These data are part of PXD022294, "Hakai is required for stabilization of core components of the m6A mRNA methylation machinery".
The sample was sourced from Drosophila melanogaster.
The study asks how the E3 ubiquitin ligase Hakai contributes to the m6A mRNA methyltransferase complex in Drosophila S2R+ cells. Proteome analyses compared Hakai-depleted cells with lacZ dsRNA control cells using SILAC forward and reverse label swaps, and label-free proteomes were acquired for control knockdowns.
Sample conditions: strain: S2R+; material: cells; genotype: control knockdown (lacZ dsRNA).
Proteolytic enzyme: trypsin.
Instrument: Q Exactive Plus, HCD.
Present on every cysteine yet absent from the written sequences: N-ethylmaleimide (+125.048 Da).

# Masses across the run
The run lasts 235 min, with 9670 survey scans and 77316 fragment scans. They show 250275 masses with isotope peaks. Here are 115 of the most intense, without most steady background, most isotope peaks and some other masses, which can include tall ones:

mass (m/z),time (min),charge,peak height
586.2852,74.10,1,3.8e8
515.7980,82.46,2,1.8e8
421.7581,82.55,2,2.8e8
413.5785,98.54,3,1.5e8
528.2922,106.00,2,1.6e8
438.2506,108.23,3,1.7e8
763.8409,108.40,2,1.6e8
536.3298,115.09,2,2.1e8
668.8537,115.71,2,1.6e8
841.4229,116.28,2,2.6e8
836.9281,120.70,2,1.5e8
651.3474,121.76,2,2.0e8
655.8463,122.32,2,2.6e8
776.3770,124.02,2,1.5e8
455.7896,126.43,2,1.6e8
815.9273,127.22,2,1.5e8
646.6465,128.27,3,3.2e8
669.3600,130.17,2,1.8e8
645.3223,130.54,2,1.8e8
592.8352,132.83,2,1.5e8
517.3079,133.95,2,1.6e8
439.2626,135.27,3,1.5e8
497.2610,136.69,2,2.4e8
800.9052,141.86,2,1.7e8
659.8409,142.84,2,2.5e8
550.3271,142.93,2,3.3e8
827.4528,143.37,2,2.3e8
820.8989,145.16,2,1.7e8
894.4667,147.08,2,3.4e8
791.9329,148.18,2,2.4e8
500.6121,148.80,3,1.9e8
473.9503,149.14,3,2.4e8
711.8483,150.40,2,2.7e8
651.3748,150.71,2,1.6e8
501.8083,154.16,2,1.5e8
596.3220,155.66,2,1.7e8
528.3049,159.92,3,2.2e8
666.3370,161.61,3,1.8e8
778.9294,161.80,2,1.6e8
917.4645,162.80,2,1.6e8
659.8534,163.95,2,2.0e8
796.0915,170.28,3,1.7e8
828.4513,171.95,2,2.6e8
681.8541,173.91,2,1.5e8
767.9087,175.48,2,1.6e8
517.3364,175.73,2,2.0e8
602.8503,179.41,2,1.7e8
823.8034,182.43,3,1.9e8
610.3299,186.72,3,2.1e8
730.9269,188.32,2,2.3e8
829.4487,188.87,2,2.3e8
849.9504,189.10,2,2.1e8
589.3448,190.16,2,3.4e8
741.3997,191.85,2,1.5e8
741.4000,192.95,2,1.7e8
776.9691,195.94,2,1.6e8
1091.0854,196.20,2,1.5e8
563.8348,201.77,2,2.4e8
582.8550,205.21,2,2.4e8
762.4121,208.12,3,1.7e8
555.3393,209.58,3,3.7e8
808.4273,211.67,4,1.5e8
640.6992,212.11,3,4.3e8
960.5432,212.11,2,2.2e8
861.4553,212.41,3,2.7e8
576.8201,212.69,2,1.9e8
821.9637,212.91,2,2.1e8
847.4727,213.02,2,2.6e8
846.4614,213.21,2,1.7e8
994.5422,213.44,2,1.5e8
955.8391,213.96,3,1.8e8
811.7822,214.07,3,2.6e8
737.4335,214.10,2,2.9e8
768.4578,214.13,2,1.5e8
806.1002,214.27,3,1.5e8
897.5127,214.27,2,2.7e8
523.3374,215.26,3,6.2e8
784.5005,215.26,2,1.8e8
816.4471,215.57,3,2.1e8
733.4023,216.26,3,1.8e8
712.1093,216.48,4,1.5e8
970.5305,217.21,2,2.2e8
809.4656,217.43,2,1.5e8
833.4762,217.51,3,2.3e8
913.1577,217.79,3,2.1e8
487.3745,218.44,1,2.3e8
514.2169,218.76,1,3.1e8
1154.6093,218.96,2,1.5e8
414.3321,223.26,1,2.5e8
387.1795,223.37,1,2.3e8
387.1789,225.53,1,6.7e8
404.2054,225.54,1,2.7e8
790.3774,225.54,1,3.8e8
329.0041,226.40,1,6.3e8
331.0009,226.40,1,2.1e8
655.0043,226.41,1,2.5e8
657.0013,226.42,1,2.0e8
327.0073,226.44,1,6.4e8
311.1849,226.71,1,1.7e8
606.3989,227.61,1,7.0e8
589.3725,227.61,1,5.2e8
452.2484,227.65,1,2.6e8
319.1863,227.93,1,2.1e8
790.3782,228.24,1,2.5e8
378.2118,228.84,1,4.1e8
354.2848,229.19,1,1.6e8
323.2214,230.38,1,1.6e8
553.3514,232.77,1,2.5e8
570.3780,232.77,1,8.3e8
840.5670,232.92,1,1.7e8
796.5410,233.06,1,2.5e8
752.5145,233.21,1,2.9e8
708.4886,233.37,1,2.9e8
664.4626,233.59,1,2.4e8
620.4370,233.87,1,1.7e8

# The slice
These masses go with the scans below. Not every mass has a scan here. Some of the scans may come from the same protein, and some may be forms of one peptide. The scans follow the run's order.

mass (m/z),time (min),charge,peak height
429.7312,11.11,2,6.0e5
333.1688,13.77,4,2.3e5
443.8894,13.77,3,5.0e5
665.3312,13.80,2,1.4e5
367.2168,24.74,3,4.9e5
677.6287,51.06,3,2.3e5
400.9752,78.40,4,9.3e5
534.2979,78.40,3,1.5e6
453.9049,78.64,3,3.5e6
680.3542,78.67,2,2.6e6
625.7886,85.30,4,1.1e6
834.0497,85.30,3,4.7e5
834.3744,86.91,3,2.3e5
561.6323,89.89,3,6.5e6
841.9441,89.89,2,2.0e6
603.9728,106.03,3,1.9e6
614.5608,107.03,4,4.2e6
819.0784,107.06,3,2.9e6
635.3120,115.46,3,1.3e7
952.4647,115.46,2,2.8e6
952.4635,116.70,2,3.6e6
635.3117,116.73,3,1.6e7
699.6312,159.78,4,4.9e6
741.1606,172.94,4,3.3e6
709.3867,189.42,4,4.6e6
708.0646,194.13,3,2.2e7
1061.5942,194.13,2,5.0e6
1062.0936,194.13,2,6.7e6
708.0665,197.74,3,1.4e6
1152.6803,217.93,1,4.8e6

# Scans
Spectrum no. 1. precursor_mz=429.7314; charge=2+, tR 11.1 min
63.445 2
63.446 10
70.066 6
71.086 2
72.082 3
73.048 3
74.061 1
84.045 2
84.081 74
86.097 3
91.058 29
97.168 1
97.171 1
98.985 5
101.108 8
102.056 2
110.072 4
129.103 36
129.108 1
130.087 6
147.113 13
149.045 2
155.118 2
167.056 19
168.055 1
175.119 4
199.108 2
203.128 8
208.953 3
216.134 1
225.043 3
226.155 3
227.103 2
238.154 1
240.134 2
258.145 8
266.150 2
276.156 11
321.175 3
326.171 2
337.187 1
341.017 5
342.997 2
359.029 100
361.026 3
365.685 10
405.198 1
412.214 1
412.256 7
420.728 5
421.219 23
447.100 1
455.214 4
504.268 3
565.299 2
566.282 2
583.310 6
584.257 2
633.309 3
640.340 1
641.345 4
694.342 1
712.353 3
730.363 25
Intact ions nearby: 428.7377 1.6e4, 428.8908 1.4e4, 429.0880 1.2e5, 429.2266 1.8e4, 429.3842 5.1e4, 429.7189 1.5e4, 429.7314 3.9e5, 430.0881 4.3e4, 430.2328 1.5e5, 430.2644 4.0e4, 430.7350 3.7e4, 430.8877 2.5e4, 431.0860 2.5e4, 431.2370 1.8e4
Ion assignments:
147.113 → y1
276.156 → y2
405.198 → y3
504.268 → y4
633.309 → y5
730.363 → y6
365.685 → y6^2
226.155 → b2
583.310 → b5
712.353 → b6
129.103 → y1-H2O
130.087 → y1-NH3
258.145 → y2-H2O
337.187 → b3-H2O
565.299 → b5-H2O
566.282 → b5-NH3
694.342 → b6-H2O
101.108 → a1
420.728 → precursor-H2O^2
421.219 → precursor-NH3^2
326.171 → internal-PEV
455.214 → internal-PEVE
584.257 → internal-PEVEE
70.066 → imm. P
72.082 → imm. V
84.045 → imm. E-H2O
84.081 → imm. K-NH3
102.056 → imm. E
Peptide: KPEVEEK
Estimated confidence: secure
Could also be: none close
Protein: alpha-glucosidase (CD98hc, A0A0B4KGE4)

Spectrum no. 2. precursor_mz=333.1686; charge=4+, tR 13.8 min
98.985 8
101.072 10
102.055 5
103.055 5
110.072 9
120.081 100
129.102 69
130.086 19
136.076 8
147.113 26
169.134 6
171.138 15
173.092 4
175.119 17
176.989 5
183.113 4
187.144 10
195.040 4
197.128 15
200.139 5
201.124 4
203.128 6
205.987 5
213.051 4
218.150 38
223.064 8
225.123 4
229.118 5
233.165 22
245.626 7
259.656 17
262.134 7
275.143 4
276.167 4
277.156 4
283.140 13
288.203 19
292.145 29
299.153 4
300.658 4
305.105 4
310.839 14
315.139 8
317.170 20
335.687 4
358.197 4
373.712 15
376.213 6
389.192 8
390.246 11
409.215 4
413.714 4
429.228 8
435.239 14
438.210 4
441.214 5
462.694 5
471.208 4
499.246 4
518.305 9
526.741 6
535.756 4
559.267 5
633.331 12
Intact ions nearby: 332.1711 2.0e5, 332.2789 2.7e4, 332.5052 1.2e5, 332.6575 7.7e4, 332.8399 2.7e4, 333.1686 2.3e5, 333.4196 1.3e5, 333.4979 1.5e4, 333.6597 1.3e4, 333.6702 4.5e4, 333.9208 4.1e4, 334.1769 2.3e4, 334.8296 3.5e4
Ion assignments:
147.113 → y1
218.150 → y2
471.208 → y9^2
413.714 → b7^2
499.246 → b9^2
129.102 → y1-H2O
130.086 → y1-NH3
200.139 → y2-H2O
201.124 → y2-NH3
462.694 → y9-NH3^2
526.741 → y10-NH3^2
233.165 → a2
438.210 → internal-KGDH
101.072 → imm. Q
110.072 → imm. H
120.081 → imm. F
Peptide: FIKGDHQNGDAK
Estimated confidence: probable
Could also be: none close
Protein: alpha-glucosidase (CD98hc, A0A0B4KGE4)

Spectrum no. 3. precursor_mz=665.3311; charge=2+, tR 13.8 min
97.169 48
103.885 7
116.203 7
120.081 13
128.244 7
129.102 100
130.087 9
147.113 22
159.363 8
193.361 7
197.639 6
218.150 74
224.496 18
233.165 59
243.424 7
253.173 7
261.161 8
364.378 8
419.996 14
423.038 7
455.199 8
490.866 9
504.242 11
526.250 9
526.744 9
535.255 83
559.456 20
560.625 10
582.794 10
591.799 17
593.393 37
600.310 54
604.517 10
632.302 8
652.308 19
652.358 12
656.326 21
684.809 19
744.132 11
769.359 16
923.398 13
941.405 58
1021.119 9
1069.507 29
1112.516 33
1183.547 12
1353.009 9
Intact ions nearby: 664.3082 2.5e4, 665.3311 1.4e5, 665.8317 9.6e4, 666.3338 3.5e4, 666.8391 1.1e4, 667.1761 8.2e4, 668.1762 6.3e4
Ion assignments:
147.113 → y1
218.150 → y2
504.242 → y5
632.302 → y6
769.359 → y7
941.405 → y9
1069.507 → y10
535.255 → y10^2
591.799 → y11^2
261.161 → b2
1112.516 → b10
1183.547 → b11
129.102 → y1-H2O
130.087 → y1-NH3
923.398 → y9-H2O
526.250 → y10-H2O^2
526.744 → y10-NH3^2
582.794 → y11-H2O^2
233.165 → a2
656.326 → precursor-H2O^2
120.081 → imm. F
Peptide: FIKGDHQNGDAK
Estimated confidence: secure
Could also be: none close
Protein: alpha-glucosidase (CD98hc, A0A0B4KGE4)

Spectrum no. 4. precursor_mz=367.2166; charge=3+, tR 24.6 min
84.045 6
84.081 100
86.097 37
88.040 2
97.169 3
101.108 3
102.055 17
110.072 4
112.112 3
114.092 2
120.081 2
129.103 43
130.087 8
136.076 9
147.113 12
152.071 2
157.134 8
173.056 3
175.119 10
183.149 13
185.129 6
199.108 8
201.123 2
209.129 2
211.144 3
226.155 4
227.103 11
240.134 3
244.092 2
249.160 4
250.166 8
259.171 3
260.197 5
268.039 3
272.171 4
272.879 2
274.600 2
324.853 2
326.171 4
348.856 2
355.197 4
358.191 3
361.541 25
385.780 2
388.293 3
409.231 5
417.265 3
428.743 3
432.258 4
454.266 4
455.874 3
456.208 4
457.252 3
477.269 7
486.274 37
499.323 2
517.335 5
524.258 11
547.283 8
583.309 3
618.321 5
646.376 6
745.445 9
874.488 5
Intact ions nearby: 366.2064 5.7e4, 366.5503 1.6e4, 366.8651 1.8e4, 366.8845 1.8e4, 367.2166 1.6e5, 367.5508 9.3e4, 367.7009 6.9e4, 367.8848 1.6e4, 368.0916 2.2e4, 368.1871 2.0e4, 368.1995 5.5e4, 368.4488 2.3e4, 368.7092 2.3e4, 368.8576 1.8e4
Against scan 1, the neutral mass is about 241.18 Da heavier. Shared peaks include scan 1's b2, b5 and y1. Shifted by that mass, divided by the ion's charge: scan 1's y2 to 517.335 (y4 here), y3 to 646.376 (y5 here), y4 to 745.445 (y6 here), y5 to 874.488 (y7 here), y6^2 to 486.274 (y8^2 here).
Ion assignments:
147.113 → y1
260.197 → y2
388.293 → y3
517.335 → y4
259.171 → y4^2
646.376 → y5
745.445 → y6
874.488 → y7
486.274 → y8^2
226.155 → b2
355.197 → b3
454.266 → b4
583.309 → b5
477.269 → b8^2
129.103 → y1-H2O
130.087 → y1-NH3
499.323 → y4-H2O
250.166 → y4-H2O^2
428.743 → y7-H2O^2
209.129 → b2-NH3
101.108 → a1
361.541 → precursor-NH3^3
326.171 → internal-PEV
84.045 → imm. E-H2O
84.081 → imm. K-NH3
86.097 → imm. L/I
102.055 → imm. E
Peptide: KPEVEEKIK
Estimated confidence: secure
Could also be: none close
Protein: alpha-glucosidase (CD98hc, A0A0B4KGE4)

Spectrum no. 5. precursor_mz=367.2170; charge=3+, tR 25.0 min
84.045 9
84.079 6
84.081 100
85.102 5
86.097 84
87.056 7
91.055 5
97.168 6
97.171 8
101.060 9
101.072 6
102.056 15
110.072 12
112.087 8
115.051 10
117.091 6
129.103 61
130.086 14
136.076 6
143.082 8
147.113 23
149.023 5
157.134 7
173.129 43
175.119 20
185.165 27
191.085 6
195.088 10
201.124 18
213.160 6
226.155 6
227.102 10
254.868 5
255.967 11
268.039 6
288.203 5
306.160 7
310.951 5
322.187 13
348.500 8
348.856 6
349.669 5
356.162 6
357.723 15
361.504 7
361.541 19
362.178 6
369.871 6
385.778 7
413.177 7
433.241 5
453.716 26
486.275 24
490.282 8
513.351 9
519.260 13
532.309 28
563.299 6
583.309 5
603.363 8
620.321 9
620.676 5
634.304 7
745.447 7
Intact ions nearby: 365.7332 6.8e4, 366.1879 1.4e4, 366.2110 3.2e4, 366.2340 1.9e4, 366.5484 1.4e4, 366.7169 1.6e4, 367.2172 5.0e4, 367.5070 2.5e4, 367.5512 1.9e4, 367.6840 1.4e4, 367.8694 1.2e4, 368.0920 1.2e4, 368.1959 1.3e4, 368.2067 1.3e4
The same precursor as scan 4 and at about the same time. The peaks in common include that scan's b2, b5, y1, y6 and y8^2.
Ion assignments:
147.113 → y1
745.447 → y6
486.275 → y8^2
226.155 → b2
583.309 → b5
129.103 → y1-H2O
130.086 → y1-NH3
361.541 → precursor-NH3^3
84.045 → imm. E-H2O
84.081 → imm. K-NH3
86.097 → imm. L/I
102.056 → imm. E
Peptide: KPEVEEKIK
Estimated confidence: secure
Could also be: none close
Protein: alpha-glucosidase (CD98hc, A0A0B4KGE4)

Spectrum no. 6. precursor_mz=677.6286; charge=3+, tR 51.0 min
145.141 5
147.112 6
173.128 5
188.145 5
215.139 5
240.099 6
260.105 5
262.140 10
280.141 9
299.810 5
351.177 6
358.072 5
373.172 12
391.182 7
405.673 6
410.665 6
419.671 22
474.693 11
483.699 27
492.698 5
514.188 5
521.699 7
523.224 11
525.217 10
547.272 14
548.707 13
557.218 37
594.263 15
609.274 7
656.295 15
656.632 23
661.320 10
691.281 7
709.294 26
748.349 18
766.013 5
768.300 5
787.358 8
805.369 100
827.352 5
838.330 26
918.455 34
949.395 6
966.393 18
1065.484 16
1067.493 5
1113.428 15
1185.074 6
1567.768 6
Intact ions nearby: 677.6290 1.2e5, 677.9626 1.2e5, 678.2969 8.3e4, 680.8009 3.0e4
Ion assignments:
147.112 → y1
262.140 → y2
391.182 → y3
547.272 → y5
661.320 → y6
748.349 → y7
805.369 → y8
918.455 → y9
1065.484 → y10
280.141 → b3
351.177 → b4
523.224 → b6
594.263 → b7
709.294 → b8
838.330 → b9
419.671 → b9^2
966.393 → b10
483.699 → b10^2
1113.428 → b11
557.218 → b11^2
373.172 → y3-H2O
787.358 → y8-H2O
691.281 → b8-H2O
410.665 → b9-H2O^2
474.693 → b10-H2O^2
548.707 → b11-NH3^2
656.295 → precursor-CH4SO^3
656.632 → precursor-CH4SO^3 M+1
Peptide: AAHADGADEQM(+15.99)LGSNGVEDK
Estimated confidence: secure
Could also be: none close
Protein: alpha-glucosidase (CD98hc, A0A0B4KGE4)

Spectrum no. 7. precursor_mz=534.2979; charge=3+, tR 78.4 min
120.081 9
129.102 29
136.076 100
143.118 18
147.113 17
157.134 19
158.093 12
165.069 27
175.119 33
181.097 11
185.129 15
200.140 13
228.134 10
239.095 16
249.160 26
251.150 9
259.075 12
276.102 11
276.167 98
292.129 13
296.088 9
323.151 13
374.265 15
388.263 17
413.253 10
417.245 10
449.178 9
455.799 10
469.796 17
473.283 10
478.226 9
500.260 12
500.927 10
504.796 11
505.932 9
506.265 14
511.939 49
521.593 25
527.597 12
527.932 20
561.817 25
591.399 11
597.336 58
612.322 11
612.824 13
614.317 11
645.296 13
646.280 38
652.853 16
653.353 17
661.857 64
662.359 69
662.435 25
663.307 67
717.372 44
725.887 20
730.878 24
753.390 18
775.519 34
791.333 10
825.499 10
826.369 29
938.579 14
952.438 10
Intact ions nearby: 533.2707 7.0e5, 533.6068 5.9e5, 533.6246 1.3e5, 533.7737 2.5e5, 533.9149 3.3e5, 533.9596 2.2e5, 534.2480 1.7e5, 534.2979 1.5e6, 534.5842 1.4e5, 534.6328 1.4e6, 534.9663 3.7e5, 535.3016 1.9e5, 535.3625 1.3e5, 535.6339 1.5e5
Ion assignments:
175.119 → y1
276.167 → y2
478.226 → y4
663.307 → y6
826.369 → y7
591.399 → b5
662.435 → b6
775.519 → b7
388.263 → b7^2
938.579 → b8
469.796 → b8^2
158.093 → y1-NH3
645.296 → y6-H2O
646.280 → y6-NH3
323.151 → y6-H2O^2
597.336 → b11-NH3^2
157.134 → internal-AL-CO
185.129 → internal-AL
251.150 → internal-HL
292.129 → internal-YQ
136.076 → imm. Y
Peptide: IKHLVALYQGSDTR
Estimated confidence: secure
Could also be: none close
Protein: alpha-glucosidase (CD98hc, A0A0B4KGE4)

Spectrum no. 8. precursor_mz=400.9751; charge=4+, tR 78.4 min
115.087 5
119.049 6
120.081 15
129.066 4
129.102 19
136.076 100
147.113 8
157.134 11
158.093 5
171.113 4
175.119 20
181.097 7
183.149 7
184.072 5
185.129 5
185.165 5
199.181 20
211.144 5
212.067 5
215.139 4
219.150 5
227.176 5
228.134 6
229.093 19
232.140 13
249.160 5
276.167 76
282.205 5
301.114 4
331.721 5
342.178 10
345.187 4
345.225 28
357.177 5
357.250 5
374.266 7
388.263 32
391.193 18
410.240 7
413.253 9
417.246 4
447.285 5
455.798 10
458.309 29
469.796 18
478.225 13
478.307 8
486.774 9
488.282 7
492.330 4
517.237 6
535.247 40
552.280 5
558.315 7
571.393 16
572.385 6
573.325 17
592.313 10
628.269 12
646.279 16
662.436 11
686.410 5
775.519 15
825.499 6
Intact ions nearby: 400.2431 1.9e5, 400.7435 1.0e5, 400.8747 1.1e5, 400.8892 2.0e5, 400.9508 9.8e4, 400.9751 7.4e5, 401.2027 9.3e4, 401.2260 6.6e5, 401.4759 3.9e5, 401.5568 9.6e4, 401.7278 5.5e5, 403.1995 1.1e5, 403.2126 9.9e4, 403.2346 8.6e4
The same neutral mass as scan 7, in a different charge state and at about the same time. Recurring here: scan 7's b6, b7, b7^2, b8^2, y1, y2 and y4.
Ion assignments:
175.119 → y1
276.167 → y2
391.193 → y3
478.225 → y4
535.247 → y5
492.330 → b4
662.436 → b6
331.721 → b6^2
775.519 → b7
388.263 → b7^2
469.796 → b8^2
158.093 → y1-NH3
517.237 → y5-H2O
646.279 → y6-NH3
157.134 → internal-AL-CO
171.113 → internal-VA
185.129 → internal-AL
136.076 → imm. Y
Peptide: IKHLVALYQGSDTR
Estimated confidence: secure
Could also be: none close
Protein: alpha-glucosidase (CD98hc, A0A0B4KGE4)

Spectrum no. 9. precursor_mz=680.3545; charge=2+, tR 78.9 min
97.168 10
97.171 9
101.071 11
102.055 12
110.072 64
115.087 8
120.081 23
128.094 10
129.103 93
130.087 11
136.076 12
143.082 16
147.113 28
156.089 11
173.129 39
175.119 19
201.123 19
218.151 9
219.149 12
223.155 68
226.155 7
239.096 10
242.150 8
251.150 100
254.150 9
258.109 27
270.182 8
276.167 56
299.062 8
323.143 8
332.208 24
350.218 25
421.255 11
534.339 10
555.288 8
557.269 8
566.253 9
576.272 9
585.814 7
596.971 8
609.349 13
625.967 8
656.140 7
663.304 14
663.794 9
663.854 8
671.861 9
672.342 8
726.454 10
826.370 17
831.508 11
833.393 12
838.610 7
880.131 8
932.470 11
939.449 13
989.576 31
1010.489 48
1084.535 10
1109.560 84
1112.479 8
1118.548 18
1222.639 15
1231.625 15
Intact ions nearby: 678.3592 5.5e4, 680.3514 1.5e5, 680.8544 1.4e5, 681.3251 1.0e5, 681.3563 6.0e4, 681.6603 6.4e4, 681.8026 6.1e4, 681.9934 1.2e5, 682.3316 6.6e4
Against scan 8, this peptide measures about 241.18 Da lighter. Recurring here: that scan's y1 and y2. Moved by the same mass: scan 8's b4 to 251.150 (b2 here), b6 to 421.255 (b4 here), b7 to 534.339 (b5 here).
Ion assignments:
175.119 → y1
276.167 → y2
663.304 → y6
826.370 → y7
939.449 → y8
1010.489 → y9
1109.560 → y10
555.288 → y10^2
1222.639 → y11
251.150 → b2
350.218 → b3
421.255 → b4
534.339 → b5
1084.535 → b10
332.208 → b3-H2O
223.155 → a2
101.071 → imm. Q
110.072 → imm. H
136.076 → imm. Y
Peptide: HLVALYQGSDTR
Estimated confidence: secure
Could also be: none close
Protein: alpha-glucosidase (CD98hc, A0A0B4KGE4)

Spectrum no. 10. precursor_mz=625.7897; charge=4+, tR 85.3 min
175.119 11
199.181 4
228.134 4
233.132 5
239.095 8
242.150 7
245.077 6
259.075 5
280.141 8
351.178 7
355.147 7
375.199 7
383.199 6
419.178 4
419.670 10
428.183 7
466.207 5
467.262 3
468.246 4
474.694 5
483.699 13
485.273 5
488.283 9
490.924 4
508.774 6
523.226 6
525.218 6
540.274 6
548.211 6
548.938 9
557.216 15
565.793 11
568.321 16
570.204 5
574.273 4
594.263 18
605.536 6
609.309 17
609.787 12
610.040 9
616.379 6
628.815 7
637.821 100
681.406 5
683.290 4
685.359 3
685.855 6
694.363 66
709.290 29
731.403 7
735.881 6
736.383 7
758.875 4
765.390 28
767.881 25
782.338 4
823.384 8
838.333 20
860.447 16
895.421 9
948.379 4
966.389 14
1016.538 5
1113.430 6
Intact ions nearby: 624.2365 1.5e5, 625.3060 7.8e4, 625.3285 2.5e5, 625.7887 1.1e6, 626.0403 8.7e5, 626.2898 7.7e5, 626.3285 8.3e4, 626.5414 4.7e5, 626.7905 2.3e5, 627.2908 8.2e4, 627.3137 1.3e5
Relative to scan 6, the neutral mass is about 469.27 Da heavier. Recurring here: scan 6's b7, b8, b9, b9^2, b10, b10^2, b11 and b11^2. Shifted by that mass: scan 6's y1 to 616.379 (y5 here), y2 to 731.403 (y6 here), y3 to 860.447 (y7 here), y5 to 1016.538 (y9 here).
Ion assignments:
175.119 → y1
375.199 → y3
488.283 → y4
616.379 → y5
731.403 → y6
860.447 → y7
1016.538 → y9
508.774 → y9^2
565.793 → y10^2
609.309 → y11^2
637.821 → y12^2
694.363 → y13^2
767.881 → y14^2
280.141 → b3
351.178 → b4
466.207 → b5
523.226 → b6
594.263 → b7
709.290 → b8
355.147 → b8^2
838.333 → b9
419.670 → b9^2
966.389 → b10
483.699 → b10^2
1113.430 → b11
557.216 → b11^2
628.815 → y12-H2O^2
685.359 → y13-H2O^2
685.855 → y13-NH3^2
735.881 → y14-CH4SO^2
758.875 → y14-H2O^2
948.379 → b10-H2O
474.694 → b10-H2O^2
548.211 → b11-H2O^2
609.787 → precursor-CH4SO^4
245.077 → internal-DE
610.040 → precursor-CH4SO^4 M+1
736.383 → y14-CH4SO^2 M+1
Peptide: AAHADGADEQM(+15.99)LGSNGVEDKLAER
Estimated confidence: secure
Could also be: none close
Protein: alpha-glucosidase (CD98hc, A0A0B4KGE4)

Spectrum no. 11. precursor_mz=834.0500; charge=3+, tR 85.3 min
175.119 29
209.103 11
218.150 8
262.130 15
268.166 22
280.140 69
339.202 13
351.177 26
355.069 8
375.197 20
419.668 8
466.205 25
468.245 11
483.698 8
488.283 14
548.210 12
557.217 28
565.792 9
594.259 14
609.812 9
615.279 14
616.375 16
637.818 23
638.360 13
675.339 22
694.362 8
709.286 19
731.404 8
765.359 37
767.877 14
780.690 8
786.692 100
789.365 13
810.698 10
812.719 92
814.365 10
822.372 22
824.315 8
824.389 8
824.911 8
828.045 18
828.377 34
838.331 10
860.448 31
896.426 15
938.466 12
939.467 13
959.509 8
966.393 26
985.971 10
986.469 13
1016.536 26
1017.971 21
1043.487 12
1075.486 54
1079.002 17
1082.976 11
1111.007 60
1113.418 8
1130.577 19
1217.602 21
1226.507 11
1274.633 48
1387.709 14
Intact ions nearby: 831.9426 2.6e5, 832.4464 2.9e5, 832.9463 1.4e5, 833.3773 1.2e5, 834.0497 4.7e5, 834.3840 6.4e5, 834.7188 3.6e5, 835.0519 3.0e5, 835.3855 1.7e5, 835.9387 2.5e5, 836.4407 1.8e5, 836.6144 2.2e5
Same neutral mass as scan 10, at another charge and at about the same time. Shared peaks include that scan's y5, y6, y7, y9, y10^2, y12^2, y13^2 and y14^2.
Ion assignments:
175.119 → y1
375.197 → y3
488.283 → y4
616.375 → y5
731.404 → y6
860.448 → y7
959.509 → y8
1016.536 → y9
1130.577 → y10
565.792 → y10^2
1217.602 → y11
1274.633 → y12
637.818 → y12^2
1387.709 → y13
694.362 → y13^2
767.877 → y14^2
896.426 → y16^2
1017.971 → y19^2
1075.486 → y20^2
1111.007 → y21^2
786.692 → y22^3
280.140 → b3
351.177 → b4
466.205 → b5
594.259 → b7
709.286 → b8
838.331 → b9
419.668 → b9^2
966.393 → b10
483.698 → b10^2
1113.418 → b11
557.217 → b11^2
1226.507 → b12
985.971 → y19-CH4SO^2
1043.487 → y20-CH4SO^2
1079.002 → y21-CH4SO^2
262.130 → b3-H2O
548.210 → b11-H2O^2
812.719 → precursor-CH4SO^3
828.045 → precursor-H2O^3
828.377 → precursor-NH3^3
209.103 → internal-AH
986.469 → y19-CH4SO^2 M+1
Peptide: AAHADGADEQM(+15.99)LGSNGVEDKLAER
Estimated confidence: secure
Could also be: none close
Protein: alpha-glucosidase (CD98hc, A0A0B4KGE4)

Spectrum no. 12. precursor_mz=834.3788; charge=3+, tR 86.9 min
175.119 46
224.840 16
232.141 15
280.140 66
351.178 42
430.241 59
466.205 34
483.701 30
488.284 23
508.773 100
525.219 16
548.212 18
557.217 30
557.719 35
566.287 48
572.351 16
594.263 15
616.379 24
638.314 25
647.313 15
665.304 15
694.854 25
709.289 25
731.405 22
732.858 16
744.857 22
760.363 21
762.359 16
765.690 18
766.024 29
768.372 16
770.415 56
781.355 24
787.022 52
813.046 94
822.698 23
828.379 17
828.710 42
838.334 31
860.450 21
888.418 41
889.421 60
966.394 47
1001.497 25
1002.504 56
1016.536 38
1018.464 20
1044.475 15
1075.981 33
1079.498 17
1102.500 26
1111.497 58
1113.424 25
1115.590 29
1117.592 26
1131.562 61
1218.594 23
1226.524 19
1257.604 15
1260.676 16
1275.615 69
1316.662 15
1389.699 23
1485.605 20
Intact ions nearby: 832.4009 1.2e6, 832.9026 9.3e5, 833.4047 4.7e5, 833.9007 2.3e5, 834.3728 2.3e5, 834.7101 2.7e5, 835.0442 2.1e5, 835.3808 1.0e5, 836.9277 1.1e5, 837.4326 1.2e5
Compared with scan 10, this peptide measures about 0.98 Da heavier. Shared peaks include that scan's b11^2, y1, y4, y5, y6, y7, y9 and y9^2. Moved by the same mass, divided by the ion's charge: scan 10's y10^2 to 566.287, y12^2 to 638.314, y13^2 to 694.854, y14^2 to 768.372.
Ion assignments:
175.119 → y1
488.284 → y4
616.379 → y5
731.405 → y6
860.450 → y7
1016.536 → y9
508.773 → y9^2
1131.562 → y10
566.287 → y10^2
1218.594 → y11
1275.615 → y12
638.314 → y12^2
694.854 → y13^2
768.372 → y14^2
1018.464 → y19^2
1075.981 → y20^2
1111.497 → y21^2
787.022 → y22^3
280.140 → b3
351.178 → b4
466.205 → b5
594.263 → b7
709.289 → b8
838.334 → b9
966.394 → b10
483.701 → b10^2
1113.424 → b11
557.217 → b11^2
1485.605 → b15
1257.604 → y12-H2O
888.418 → y16-NH3^2
1079.498 → y21-CH4SO^2
1102.500 → y21-H2O^2
548.212 → b11-H2O^2
813.046 → precursor-CH4SO^3
828.379 → precursor-H2O^3
828.710 → precursor-NH3^3
557.719 → b11^2 M+1
Peptide: AAHADGADEQM(+15.99)LGSN(+0.98)GVEDKLAER
Estimated confidence: secure
Could also be: none close
Protein: alpha-glucosidase (CD98hc, A0A0B4KGE4)

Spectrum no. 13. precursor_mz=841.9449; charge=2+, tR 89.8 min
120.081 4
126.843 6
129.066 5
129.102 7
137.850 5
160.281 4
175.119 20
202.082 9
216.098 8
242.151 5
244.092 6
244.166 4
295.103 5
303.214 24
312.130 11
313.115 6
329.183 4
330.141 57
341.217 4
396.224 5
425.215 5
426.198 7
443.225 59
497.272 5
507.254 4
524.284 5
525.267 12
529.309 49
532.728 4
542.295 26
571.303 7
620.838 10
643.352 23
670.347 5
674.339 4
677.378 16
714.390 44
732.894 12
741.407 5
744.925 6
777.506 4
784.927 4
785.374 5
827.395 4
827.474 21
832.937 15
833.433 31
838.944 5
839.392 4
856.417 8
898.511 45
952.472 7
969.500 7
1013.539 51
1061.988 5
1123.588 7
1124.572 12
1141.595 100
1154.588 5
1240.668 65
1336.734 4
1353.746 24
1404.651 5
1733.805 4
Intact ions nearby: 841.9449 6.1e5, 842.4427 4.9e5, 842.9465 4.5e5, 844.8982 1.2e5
Ion assignments:
175.119 → y1
303.214 → y2
529.309 → y4
643.352 → y5
714.390 → y6
827.474 → y7
898.511 → y8
1013.539 → y9
1141.595 → y10
571.303 → y10^2
1240.668 → y11
620.838 → y11^2
1353.746 → y12
677.378 → y12^2
741.407 → y13^2
784.927 → y14^2
202.082 → b2
330.141 → b3
443.225 → b4
542.295 → b5
670.347 → b6
785.374 → b7
856.417 → b8
969.500 → b9
1154.588 → b11
1123.588 → y10-H2O
1124.572 → y10-NH3
1336.734 → y12-NH3
732.894 → y13-NH3^2
312.130 → b3-H2O
313.115 → b3-NH3
425.215 → b4-H2O
426.198 → b4-NH3
524.284 → b5-H2O
525.267 → b5-NH3
839.392 → b8-NH3
952.472 → b9-NH3
832.937 → precursor-H2O^2
833.433 → precursor-NH3^2
216.098 → internal-SQ
242.151 → internal-QL
244.092 → internal-QD
329.183 → internal-SQL
341.217 → internal-QLV
396.224 → internal-IANP
Peptide: NSQLVQDAIANPEKR
Estimated confidence: secure
Could also be: none close
Protein: alpha-glucosidase (CD98hc, A0A0B4KGE4)

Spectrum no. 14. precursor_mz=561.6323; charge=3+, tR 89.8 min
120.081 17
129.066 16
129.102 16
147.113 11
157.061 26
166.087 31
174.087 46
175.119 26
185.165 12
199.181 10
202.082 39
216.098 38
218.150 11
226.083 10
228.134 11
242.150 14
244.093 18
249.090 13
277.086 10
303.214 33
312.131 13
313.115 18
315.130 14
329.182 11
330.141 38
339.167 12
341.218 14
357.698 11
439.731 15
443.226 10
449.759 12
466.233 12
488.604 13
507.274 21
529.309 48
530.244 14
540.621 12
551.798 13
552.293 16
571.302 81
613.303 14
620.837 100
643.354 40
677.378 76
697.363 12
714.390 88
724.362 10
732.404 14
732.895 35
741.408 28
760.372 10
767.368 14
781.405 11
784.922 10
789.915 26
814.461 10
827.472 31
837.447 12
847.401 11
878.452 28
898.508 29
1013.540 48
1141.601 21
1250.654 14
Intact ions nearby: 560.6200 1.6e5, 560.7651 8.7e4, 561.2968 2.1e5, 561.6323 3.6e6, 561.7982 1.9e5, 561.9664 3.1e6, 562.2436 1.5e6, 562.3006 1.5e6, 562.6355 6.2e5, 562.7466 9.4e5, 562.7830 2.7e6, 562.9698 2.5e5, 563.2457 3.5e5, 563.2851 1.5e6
Same neutral mass as scan 13, at another charge and at about the same time. Recurring here: scan 13's y8, y9, y10, y10^2, y11^2, y12^2, y13^2 and y14^2.
Ion assignments:
175.119 → y1
303.214 → y2
529.309 → y4
643.354 → y5
714.390 → y6
357.698 → y6^2
827.472 → y7
898.508 → y8
449.759 → y8^2
1013.540 → y9
507.274 → y9^2
1141.601 → y10
571.302 → y10^2
620.837 → y11^2
677.378 → y12^2
741.408 → y13^2
784.922 → y14^2
202.082 → b2
330.141 → b3
443.226 → b4
697.363 → y6-NH3
732.404 → y13-H2O^2
732.895 → y13-NH3^2
312.131 → b3-H2O
313.115 → b3-NH3
767.368 → b7-H2O
174.087 → a2
216.098 → internal-SQ
228.134 → internal-VQ
242.150 → internal-QL
244.093 → internal-QD
315.130 → internal-QDA
329.182 → internal-SQL
341.218 → internal-QLV
Peptide: NSQLVQDAIANPEKR
Estimated confidence: secure
Could also be: none close
Protein: alpha-glucosidase (CD98hc, A0A0B4KGE4)

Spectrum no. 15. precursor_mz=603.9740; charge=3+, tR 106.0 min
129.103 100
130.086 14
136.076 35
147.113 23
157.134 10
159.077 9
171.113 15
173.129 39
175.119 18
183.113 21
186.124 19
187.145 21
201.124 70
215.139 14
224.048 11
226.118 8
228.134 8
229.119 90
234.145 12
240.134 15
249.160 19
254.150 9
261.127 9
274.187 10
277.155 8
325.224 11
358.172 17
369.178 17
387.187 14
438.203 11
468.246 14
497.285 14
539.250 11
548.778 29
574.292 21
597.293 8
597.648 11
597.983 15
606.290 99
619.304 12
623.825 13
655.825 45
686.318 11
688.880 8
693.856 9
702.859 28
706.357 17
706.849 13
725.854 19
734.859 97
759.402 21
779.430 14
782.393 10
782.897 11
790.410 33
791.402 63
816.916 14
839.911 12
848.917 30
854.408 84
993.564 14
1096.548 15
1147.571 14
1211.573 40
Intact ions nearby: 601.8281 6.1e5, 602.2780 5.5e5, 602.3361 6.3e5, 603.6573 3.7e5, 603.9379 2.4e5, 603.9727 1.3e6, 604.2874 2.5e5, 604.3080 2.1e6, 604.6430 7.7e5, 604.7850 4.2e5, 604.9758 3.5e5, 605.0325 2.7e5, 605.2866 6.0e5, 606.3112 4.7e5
Ion assignments:
147.113 → y1
234.145 → y2
438.203 → y4
539.250 → y5
686.318 → y6
854.408 → y8
1096.548 → y11
548.778 → y11^2
1211.573 → y12
606.290 → y12^2
655.825 → y13^2
734.859 → y15^2
791.402 → y16^2
848.917 → y17^2
229.119 → b2
129.103 → y1-H2O
130.086 → y1-NH3
261.127 → y5-H2O^2
790.410 → y8-CH4SO
1147.571 → y12-CH4SO
574.292 → y12-CH4SO^2
623.825 → y13-CH4SO^2
702.859 → y15-CH4SO^2
725.854 → y15-H2O^2
759.402 → y16-CH4SO^2
782.393 → y16-H2O^2
816.916 → y17-CH4SO^2
839.911 → y17-H2O^2
201.124 → a2
159.077 → internal-GT
171.113 → internal-IG
186.124 → internal-GK
358.172 → internal-N(+0.98)GGK
387.187 → internal-DIGT
782.897 → y16-H2O^2 M+1
Peptide: IDIGTVN(+0.98)GGKPAFTGM(+15.99)SK
Estimated confidence: secure
Could also be: none close
Protein: alpha-glucosidase (CD98hc, A0A0B4KGE4)

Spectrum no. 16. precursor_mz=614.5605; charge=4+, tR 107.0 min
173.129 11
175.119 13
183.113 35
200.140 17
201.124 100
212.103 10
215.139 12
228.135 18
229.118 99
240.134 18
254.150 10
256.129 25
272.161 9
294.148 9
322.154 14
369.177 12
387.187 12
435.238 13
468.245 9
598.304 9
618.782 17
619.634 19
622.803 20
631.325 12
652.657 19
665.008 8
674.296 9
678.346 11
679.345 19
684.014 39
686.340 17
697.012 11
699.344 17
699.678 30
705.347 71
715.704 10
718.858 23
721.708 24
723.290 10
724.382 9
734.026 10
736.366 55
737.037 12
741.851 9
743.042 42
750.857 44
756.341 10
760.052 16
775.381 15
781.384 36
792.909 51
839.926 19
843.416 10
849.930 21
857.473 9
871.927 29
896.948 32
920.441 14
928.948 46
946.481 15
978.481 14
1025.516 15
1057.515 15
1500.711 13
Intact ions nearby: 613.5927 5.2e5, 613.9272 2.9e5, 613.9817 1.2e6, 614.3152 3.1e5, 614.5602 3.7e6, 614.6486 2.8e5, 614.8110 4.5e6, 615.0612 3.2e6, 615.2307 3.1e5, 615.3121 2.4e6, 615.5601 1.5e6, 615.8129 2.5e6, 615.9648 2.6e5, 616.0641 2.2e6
Relative to scan 15, this peptide measures about 645.31 Da heavier. The peaks in common include scan 15's b2. Moved by the same mass, divided by the ion's charge: that scan's y12^2 to 928.948 (y17^2 here), y13^2 to 978.481 (y18^2 here), y15^2 to 1057.515 (y20^2 here).
Ion assignments:
294.148 → y2
1500.711 → y13
750.857 → y13^2
843.416 → y15^2
871.927 → y16^2
928.948 → y17^2
619.634 → y17^3
978.481 → y18^2
652.657 → y18^3
686.340 → y19^3
1057.515 → y20^2
705.347 → y20^3
743.042 → y21^3
781.384 → y22^3
229.118 → b2
718.858 → y13-CH4SO^2
741.851 → y13-H2O^2
839.926 → y16-CH4SO^2
896.948 → y17-CH4SO^2
920.441 → y17-NH3^2
946.481 → y18-CH4SO^2
1025.516 → y20-CH4SO^2
201.124 → a2
254.150 → internal-IGT-H2O
272.161 → internal-IGT
369.177 → internal-KEE-H2O
387.187 → internal-KEE
Peptide: IDIGTVNGGKPAFTGM(+15.99)SKEELM(+15.99)K
Estimated confidence: probable
Could also be: none close
Protein: alpha-glucosidase (CD98hc, A0A0B4KGE4)

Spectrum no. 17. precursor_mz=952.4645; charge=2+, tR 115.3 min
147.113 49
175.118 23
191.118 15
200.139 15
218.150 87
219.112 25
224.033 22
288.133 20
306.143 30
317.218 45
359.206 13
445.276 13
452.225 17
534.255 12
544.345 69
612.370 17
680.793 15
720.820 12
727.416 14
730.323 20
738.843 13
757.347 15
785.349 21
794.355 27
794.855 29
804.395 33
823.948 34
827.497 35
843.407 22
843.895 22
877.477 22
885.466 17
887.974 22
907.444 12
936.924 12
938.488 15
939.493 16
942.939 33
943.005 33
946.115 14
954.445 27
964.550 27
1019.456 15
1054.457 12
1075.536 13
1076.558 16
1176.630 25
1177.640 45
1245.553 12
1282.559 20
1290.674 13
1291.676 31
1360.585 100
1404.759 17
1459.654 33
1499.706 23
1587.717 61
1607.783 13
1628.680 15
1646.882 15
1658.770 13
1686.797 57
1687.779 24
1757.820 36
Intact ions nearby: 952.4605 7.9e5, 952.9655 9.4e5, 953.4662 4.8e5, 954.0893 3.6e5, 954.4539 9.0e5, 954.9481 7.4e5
Ion assignments:
147.113 → y1
218.150 → y2
317.218 → y3
445.276 → y4
544.345 → y5
885.466 → y8
1499.706 → y12
843.407 → y14^2
219.112 → b2
306.143 → b3
534.255 → b5
1019.456 → b8
1245.553 → b10
1360.585 → b11
680.793 → b11^2
1459.654 → b12
730.323 → b12^2
1587.717 → b13
794.355 → b13^2
1686.797 → b14
843.895 → b14^2
1757.820 → b15
200.139 → y2-H2O
288.133 → b3-H2O
785.349 → b13-H2O^2
191.118 → a2
794.855 → b13^2 M+1
Peptide: FASVETCRPEDVQVAK
Estimated confidence: secure
Could also be: none close
Protein: alpha-glucosidase (CD98hc, A0A0B4KGE4)

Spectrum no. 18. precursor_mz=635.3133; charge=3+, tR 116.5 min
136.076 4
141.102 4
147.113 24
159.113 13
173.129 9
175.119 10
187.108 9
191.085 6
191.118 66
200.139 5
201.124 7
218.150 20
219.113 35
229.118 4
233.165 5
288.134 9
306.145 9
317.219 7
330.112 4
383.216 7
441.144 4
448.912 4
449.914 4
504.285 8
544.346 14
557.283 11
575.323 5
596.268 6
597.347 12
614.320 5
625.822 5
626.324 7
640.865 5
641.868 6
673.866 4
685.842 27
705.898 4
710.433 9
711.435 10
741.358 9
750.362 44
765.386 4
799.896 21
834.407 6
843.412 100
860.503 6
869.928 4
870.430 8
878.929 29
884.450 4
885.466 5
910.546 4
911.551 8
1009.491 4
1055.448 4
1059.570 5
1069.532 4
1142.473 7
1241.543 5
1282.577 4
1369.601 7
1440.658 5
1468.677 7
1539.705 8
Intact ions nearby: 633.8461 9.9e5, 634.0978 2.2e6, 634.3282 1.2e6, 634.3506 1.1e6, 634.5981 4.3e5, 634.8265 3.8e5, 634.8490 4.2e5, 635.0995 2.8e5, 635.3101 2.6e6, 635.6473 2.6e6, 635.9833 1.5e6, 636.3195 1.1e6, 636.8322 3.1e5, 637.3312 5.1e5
Same neutral mass as scan 17, in a different charge state. Shared peaks include that scan's b2, b3, y1, y2, y3, y5, y8 and y14^2.
Ion assignments:
147.113 → y1
218.150 → y2
317.219 → y3
159.113 → y3^2
544.346 → y5
885.466 → y8
685.842 → y11^2
750.362 → y12^2
799.896 → y13^2
843.412 → y14^2
878.929 → y15^2
219.113 → b2
306.145 → b3
200.139 → y2-H2O
201.124 → y2-NH3
741.358 → y12-H2O^2
834.407 → y14-H2O^2
869.928 → y15-H2O^2
288.134 → b3-H2O
191.118 → a2
187.108 → internal-SV
229.118 → internal-VE
330.112 → internal-TC
870.430 → y15-H2O^2 M+1
Peptide: FASVETCRPEDVQVAK
Estimated confidence: secure
Could also be: none close
Protein: alpha-glucosidase (CD98hc, A0A0B4KGE4)

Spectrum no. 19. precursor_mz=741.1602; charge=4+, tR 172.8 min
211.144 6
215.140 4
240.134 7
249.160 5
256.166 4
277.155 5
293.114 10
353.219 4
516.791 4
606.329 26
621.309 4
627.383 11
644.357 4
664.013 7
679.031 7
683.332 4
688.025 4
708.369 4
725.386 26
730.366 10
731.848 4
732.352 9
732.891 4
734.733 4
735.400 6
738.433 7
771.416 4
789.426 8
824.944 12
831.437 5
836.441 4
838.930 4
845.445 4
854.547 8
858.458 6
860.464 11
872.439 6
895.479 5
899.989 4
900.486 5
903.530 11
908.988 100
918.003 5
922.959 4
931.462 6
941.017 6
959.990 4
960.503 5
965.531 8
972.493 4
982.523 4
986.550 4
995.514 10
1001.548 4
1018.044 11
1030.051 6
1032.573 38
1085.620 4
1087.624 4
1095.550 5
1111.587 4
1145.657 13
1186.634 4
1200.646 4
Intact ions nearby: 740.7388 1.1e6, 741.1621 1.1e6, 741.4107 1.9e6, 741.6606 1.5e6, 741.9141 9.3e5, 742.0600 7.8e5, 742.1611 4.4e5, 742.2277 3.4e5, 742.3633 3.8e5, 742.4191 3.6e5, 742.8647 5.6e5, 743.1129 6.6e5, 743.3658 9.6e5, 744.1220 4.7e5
Ion assignments:
730.366 → y6
858.458 → y7
986.550 → y8
1085.620 → y9
1200.646 → y10
789.426 → y13^2
824.944 → y14^2
860.464 → y15^2
908.988 → y16^2
606.329 → y16^3
965.531 → y17^2
1030.051 → y18^2
1111.587 → y19^2
845.445 → y23^3
627.383 → b7
903.530 → b9
1032.573 → b10
516.791 → b10^2
1145.657 → b11
899.989 → y16-H2O^2
211.144 → internal-LP
215.140 → internal-LT
240.134 → internal-PAA
249.160 → internal-IY-CO
256.166 → internal-AAL
277.155 → internal-IY
293.114 → internal-YE
353.219 → internal-LPAA
900.486 → y16-H2O^2 M+1
Peptide: KLVSAGAIYELPAALTYDVKKPEVEEK
Estimated confidence: secure
Could also be: none close
Protein: alpha-glucosidase (CD98hc, A0A0B4KGE4)

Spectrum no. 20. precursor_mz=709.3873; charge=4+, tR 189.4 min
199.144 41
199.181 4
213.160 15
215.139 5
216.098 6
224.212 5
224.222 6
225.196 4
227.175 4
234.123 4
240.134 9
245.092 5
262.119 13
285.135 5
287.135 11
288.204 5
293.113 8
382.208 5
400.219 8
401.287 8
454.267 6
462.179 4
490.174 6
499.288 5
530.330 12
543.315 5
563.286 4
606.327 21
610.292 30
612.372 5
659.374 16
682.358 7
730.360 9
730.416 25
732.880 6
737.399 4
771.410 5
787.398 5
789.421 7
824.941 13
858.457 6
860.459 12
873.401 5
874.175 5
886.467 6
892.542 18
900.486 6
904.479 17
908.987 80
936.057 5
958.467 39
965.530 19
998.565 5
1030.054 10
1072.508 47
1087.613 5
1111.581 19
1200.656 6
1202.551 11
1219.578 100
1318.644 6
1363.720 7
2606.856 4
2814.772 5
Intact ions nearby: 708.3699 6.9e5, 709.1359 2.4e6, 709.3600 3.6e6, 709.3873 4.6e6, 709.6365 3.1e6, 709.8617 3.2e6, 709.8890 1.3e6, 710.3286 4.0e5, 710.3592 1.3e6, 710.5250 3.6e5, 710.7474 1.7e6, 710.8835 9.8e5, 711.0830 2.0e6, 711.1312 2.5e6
Ion assignments:
730.360 → y6
858.457 → y7
543.315 → y9^2
1200.656 → y10
1363.720 → y11
682.358 → y11^2
732.880 → y12^2
789.421 → y13^2
824.941 → y14^2
860.459 → y15^2
908.987 → y16^2
606.327 → y16^3
965.530 → y17^2
1030.054 → y18^2
1111.581 → y19^2
213.160 → b2
499.288 → b6
612.372 → b7
904.479 → b9
900.486 → y16-NH3^2
886.467 → b9-H2O
216.098 → internal-SAG
240.134 → internal-PAA
287.135 → internal-SAGA
454.267 → internal-KPEV
Peptide: LVSAGAIYELPAALTYDVKKPEVEEK with an M+1 precursor
Estimated confidence: secure
Could also be: none close
Protein: alpha-glucosidase (CD98hc, A0A0B4KGE4)

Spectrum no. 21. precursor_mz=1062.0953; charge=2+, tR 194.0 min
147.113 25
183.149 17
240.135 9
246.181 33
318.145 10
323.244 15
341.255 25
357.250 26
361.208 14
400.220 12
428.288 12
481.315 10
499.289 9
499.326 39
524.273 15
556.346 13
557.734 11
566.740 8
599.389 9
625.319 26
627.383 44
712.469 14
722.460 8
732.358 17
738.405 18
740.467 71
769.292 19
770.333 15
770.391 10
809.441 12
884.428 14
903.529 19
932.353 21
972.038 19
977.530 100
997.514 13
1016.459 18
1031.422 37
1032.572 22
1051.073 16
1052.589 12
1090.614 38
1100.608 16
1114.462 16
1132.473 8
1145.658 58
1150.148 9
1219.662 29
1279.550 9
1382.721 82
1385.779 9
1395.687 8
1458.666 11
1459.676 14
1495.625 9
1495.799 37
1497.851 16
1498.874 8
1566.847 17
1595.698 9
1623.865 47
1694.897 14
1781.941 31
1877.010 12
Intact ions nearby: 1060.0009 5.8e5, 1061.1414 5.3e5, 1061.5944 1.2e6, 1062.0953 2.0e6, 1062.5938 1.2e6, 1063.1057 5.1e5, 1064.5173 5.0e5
Ion assignments:
147.113 → y1
246.181 → y2
361.208 → y3
524.273 → y4
625.319 → y5
738.405 → y6
809.441 → y7
977.530 → y9
1090.614 → y10
1219.662 → y11
1382.721 → y12
1495.799 → y13
1566.847 → y14
1623.865 → y15
1694.897 → y16
1781.941 → y17
341.255 → b3
428.288 → b4
499.326 → b5
556.346 → b6
627.383 → b7
740.467 → b8
903.529 → b9
1032.572 → b10
1145.658 → b11
1877.010 → b18
323.244 → b3-H2O
481.315 → b5-H2O
722.460 → b8-H2O
599.389 → a7
712.469 → a8
1052.589 → precursor-H2O^2
240.135 → internal-PAA
Peptide: KLVSAGAIYELPAALTYDVK with an M+1 precursor
Estimated confidence: secure
Could also be: none close
Protein: alpha-glucosidase (CD98hc, A0A0B4KGE4)

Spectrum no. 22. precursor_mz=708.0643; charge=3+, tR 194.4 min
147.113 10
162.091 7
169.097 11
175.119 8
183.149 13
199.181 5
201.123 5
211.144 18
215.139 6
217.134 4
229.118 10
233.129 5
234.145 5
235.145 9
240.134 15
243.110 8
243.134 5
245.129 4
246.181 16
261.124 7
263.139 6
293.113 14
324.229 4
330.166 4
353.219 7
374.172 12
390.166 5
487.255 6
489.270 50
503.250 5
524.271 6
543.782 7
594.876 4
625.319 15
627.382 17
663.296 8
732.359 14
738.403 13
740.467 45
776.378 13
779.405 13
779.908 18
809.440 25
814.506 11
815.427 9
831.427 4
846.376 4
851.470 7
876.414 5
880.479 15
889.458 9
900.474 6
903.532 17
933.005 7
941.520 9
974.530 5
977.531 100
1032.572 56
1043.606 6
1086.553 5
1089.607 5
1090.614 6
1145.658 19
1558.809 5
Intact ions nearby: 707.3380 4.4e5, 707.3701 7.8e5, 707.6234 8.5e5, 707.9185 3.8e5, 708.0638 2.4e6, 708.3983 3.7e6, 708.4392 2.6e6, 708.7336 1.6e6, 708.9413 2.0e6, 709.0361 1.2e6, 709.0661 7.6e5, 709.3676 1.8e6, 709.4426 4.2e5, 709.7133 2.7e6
Relative to scan 19, this peptide measures about 839.44 Da lighter. The peaks in common include scan 19's b7, b9, b10 and b11. Moved by the same mass, divided by the ion's charge: that scan's y8 to 147.113 (y1 here), y9 to 246.181 (y2 here), y16^2 to 489.270 (y9^2 here).
Ion assignments:
147.113 → y1
246.181 → y2
524.271 → y4
625.319 → y5
738.403 → y6
809.440 → y7
880.479 → y8
977.531 → y9
489.270 → y9^2
1090.614 → y10
627.382 → b7
740.467 → b8
903.532 → b9
1032.572 → b10
1145.658 → b11
324.229 → b3-NH3
169.097 → internal-PA
183.149 → internal-LP-CO
211.144 → internal-LP
215.139 → internal-LT
240.134 → internal-PAA
243.134 → internal-EL
293.113 → internal-YE
353.219 → internal-LPAA
503.250 → internal-YELP
Peptide: KLVSAGAIYELPAALTYDVK
Estimated confidence: secure
Could also be: none close
Protein: alpha-glucosidase (CD98hc, A0A0B4KGE4)

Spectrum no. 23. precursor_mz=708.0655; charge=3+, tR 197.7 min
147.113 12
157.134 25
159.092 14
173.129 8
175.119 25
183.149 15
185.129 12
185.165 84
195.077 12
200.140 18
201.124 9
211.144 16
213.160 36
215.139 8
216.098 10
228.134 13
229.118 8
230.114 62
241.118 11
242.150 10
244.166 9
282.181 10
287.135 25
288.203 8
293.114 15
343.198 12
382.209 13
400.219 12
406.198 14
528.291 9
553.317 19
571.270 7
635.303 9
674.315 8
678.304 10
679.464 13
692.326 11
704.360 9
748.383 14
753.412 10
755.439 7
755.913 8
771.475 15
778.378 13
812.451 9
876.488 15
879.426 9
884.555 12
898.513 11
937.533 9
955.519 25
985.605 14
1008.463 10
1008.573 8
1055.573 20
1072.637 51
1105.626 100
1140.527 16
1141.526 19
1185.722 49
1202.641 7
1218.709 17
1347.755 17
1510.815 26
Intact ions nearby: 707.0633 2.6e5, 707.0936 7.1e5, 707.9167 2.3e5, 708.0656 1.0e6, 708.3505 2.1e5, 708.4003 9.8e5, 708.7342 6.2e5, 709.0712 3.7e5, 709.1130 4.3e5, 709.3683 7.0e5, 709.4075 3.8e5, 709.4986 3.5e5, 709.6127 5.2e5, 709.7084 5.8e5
Ion assignments:
147.113 → y1
753.412 → y6
937.533 → y8
1008.573 → y9
1105.626 → y10
553.317 → y10^2
1218.709 → y11
1347.755 → y12
1510.815 → y13
755.913 → y13^2
812.451 → y14^2
876.488 → y16^2
955.519 → y18^2
213.160 → b2
282.181 → b3-H2O
185.165 → a2
216.098 → internal-SAG
242.150 → internal-GAI
287.135 → internal-SAGA
343.198 → internal-DVK
406.198 → internal-IYE
Peptide: LVSAGAIYELPAALTYDVKK
Estimated confidence: secure
Could also be: none close
Protein: alpha-glucosidase (CD98hc, A0A0B4KGE4)

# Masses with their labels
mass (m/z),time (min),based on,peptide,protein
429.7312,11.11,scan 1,KPEVEEK,CD98hc
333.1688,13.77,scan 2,FIKGDHQNGDAK,CD98hc
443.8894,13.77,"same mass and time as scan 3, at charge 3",FIKGDHQNGDAK,CD98hc
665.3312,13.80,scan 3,FIKGDHQNGDAK,CD98hc
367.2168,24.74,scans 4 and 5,KPEVEEKIK,CD98hc
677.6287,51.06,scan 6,AAHADGADEQM(+15.99)LGSNGVEDK,CD98hc
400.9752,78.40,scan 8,IKHLVALYQGSDTR,CD98hc
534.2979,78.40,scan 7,IKHLVALYQGSDTR,CD98hc
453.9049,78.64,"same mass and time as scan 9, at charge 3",HLVALYQGSDTR,CD98hc
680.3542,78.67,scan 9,HLVALYQGSDTR,CD98hc
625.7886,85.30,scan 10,AAHADGADEQM(+15.99)LGSNGVEDKLAER,CD98hc
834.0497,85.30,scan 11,AAHADGADEQM(+15.99)LGSNGVEDKLAER,CD98hc
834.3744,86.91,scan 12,AAHADGADEQM(+15.99)LGSN(+0.98)GVEDKLAER,CD98hc
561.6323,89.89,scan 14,NSQLVQDAIANPEKR,CD98hc
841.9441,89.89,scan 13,NSQLVQDAIANPEKR,CD98hc
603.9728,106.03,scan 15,IDIGTVN(+0.98)GGKPAFTGM(+15.99)SK,CD98hc
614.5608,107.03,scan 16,IDIGTVNGGKPAFTGM(+15.99)SKEELM(+15.99)K,CD98hc
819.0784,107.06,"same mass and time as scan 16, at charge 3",IDIGTVNGGKPAFTGM(+15.99)SKEELM(+15.99)K,CD98hc
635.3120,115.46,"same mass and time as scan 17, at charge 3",FASVETCRPEDVQVAK,CD98hc
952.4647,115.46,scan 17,FASVETCRPEDVQVAK,CD98hc
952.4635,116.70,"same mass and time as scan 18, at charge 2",FASVETCRPEDVQVAK,CD98hc
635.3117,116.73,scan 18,FASVETCRPEDVQVAK,CD98hc
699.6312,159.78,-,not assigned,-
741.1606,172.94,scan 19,KLVSAGAIYELPAALTYDVKKPEVEEK,CD98hc
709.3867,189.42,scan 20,LVSAGAIYELPAALTYDVKKPEVEEK with an M+1 precursor,CD98hc
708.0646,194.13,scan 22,KLVSAGAIYELPAALTYDVK,CD98hc
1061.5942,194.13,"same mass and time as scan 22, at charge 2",KLVSAGAIYELPAALTYDVK,CD98hc
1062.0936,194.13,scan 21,KLVSAGAIYELPAALTYDVK with an M+1 precursor,CD98hc
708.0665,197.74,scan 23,LVSAGAIYELPAALTYDVKK,CD98hc
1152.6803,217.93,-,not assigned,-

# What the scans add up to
- Scans 1, 2, 3, 4, 5, 6, 7, 8, 9, 10, 11, 12, 13, 14, 15, 16, 17, 18, 19, 20, 21, 22 and 23: 15 peptides of alpha-glucosidase (CD98hc, A0A0B4KGE4). These scans cover residues 71-94, 100-134, 190-246 and 259-273 of its 629 residues.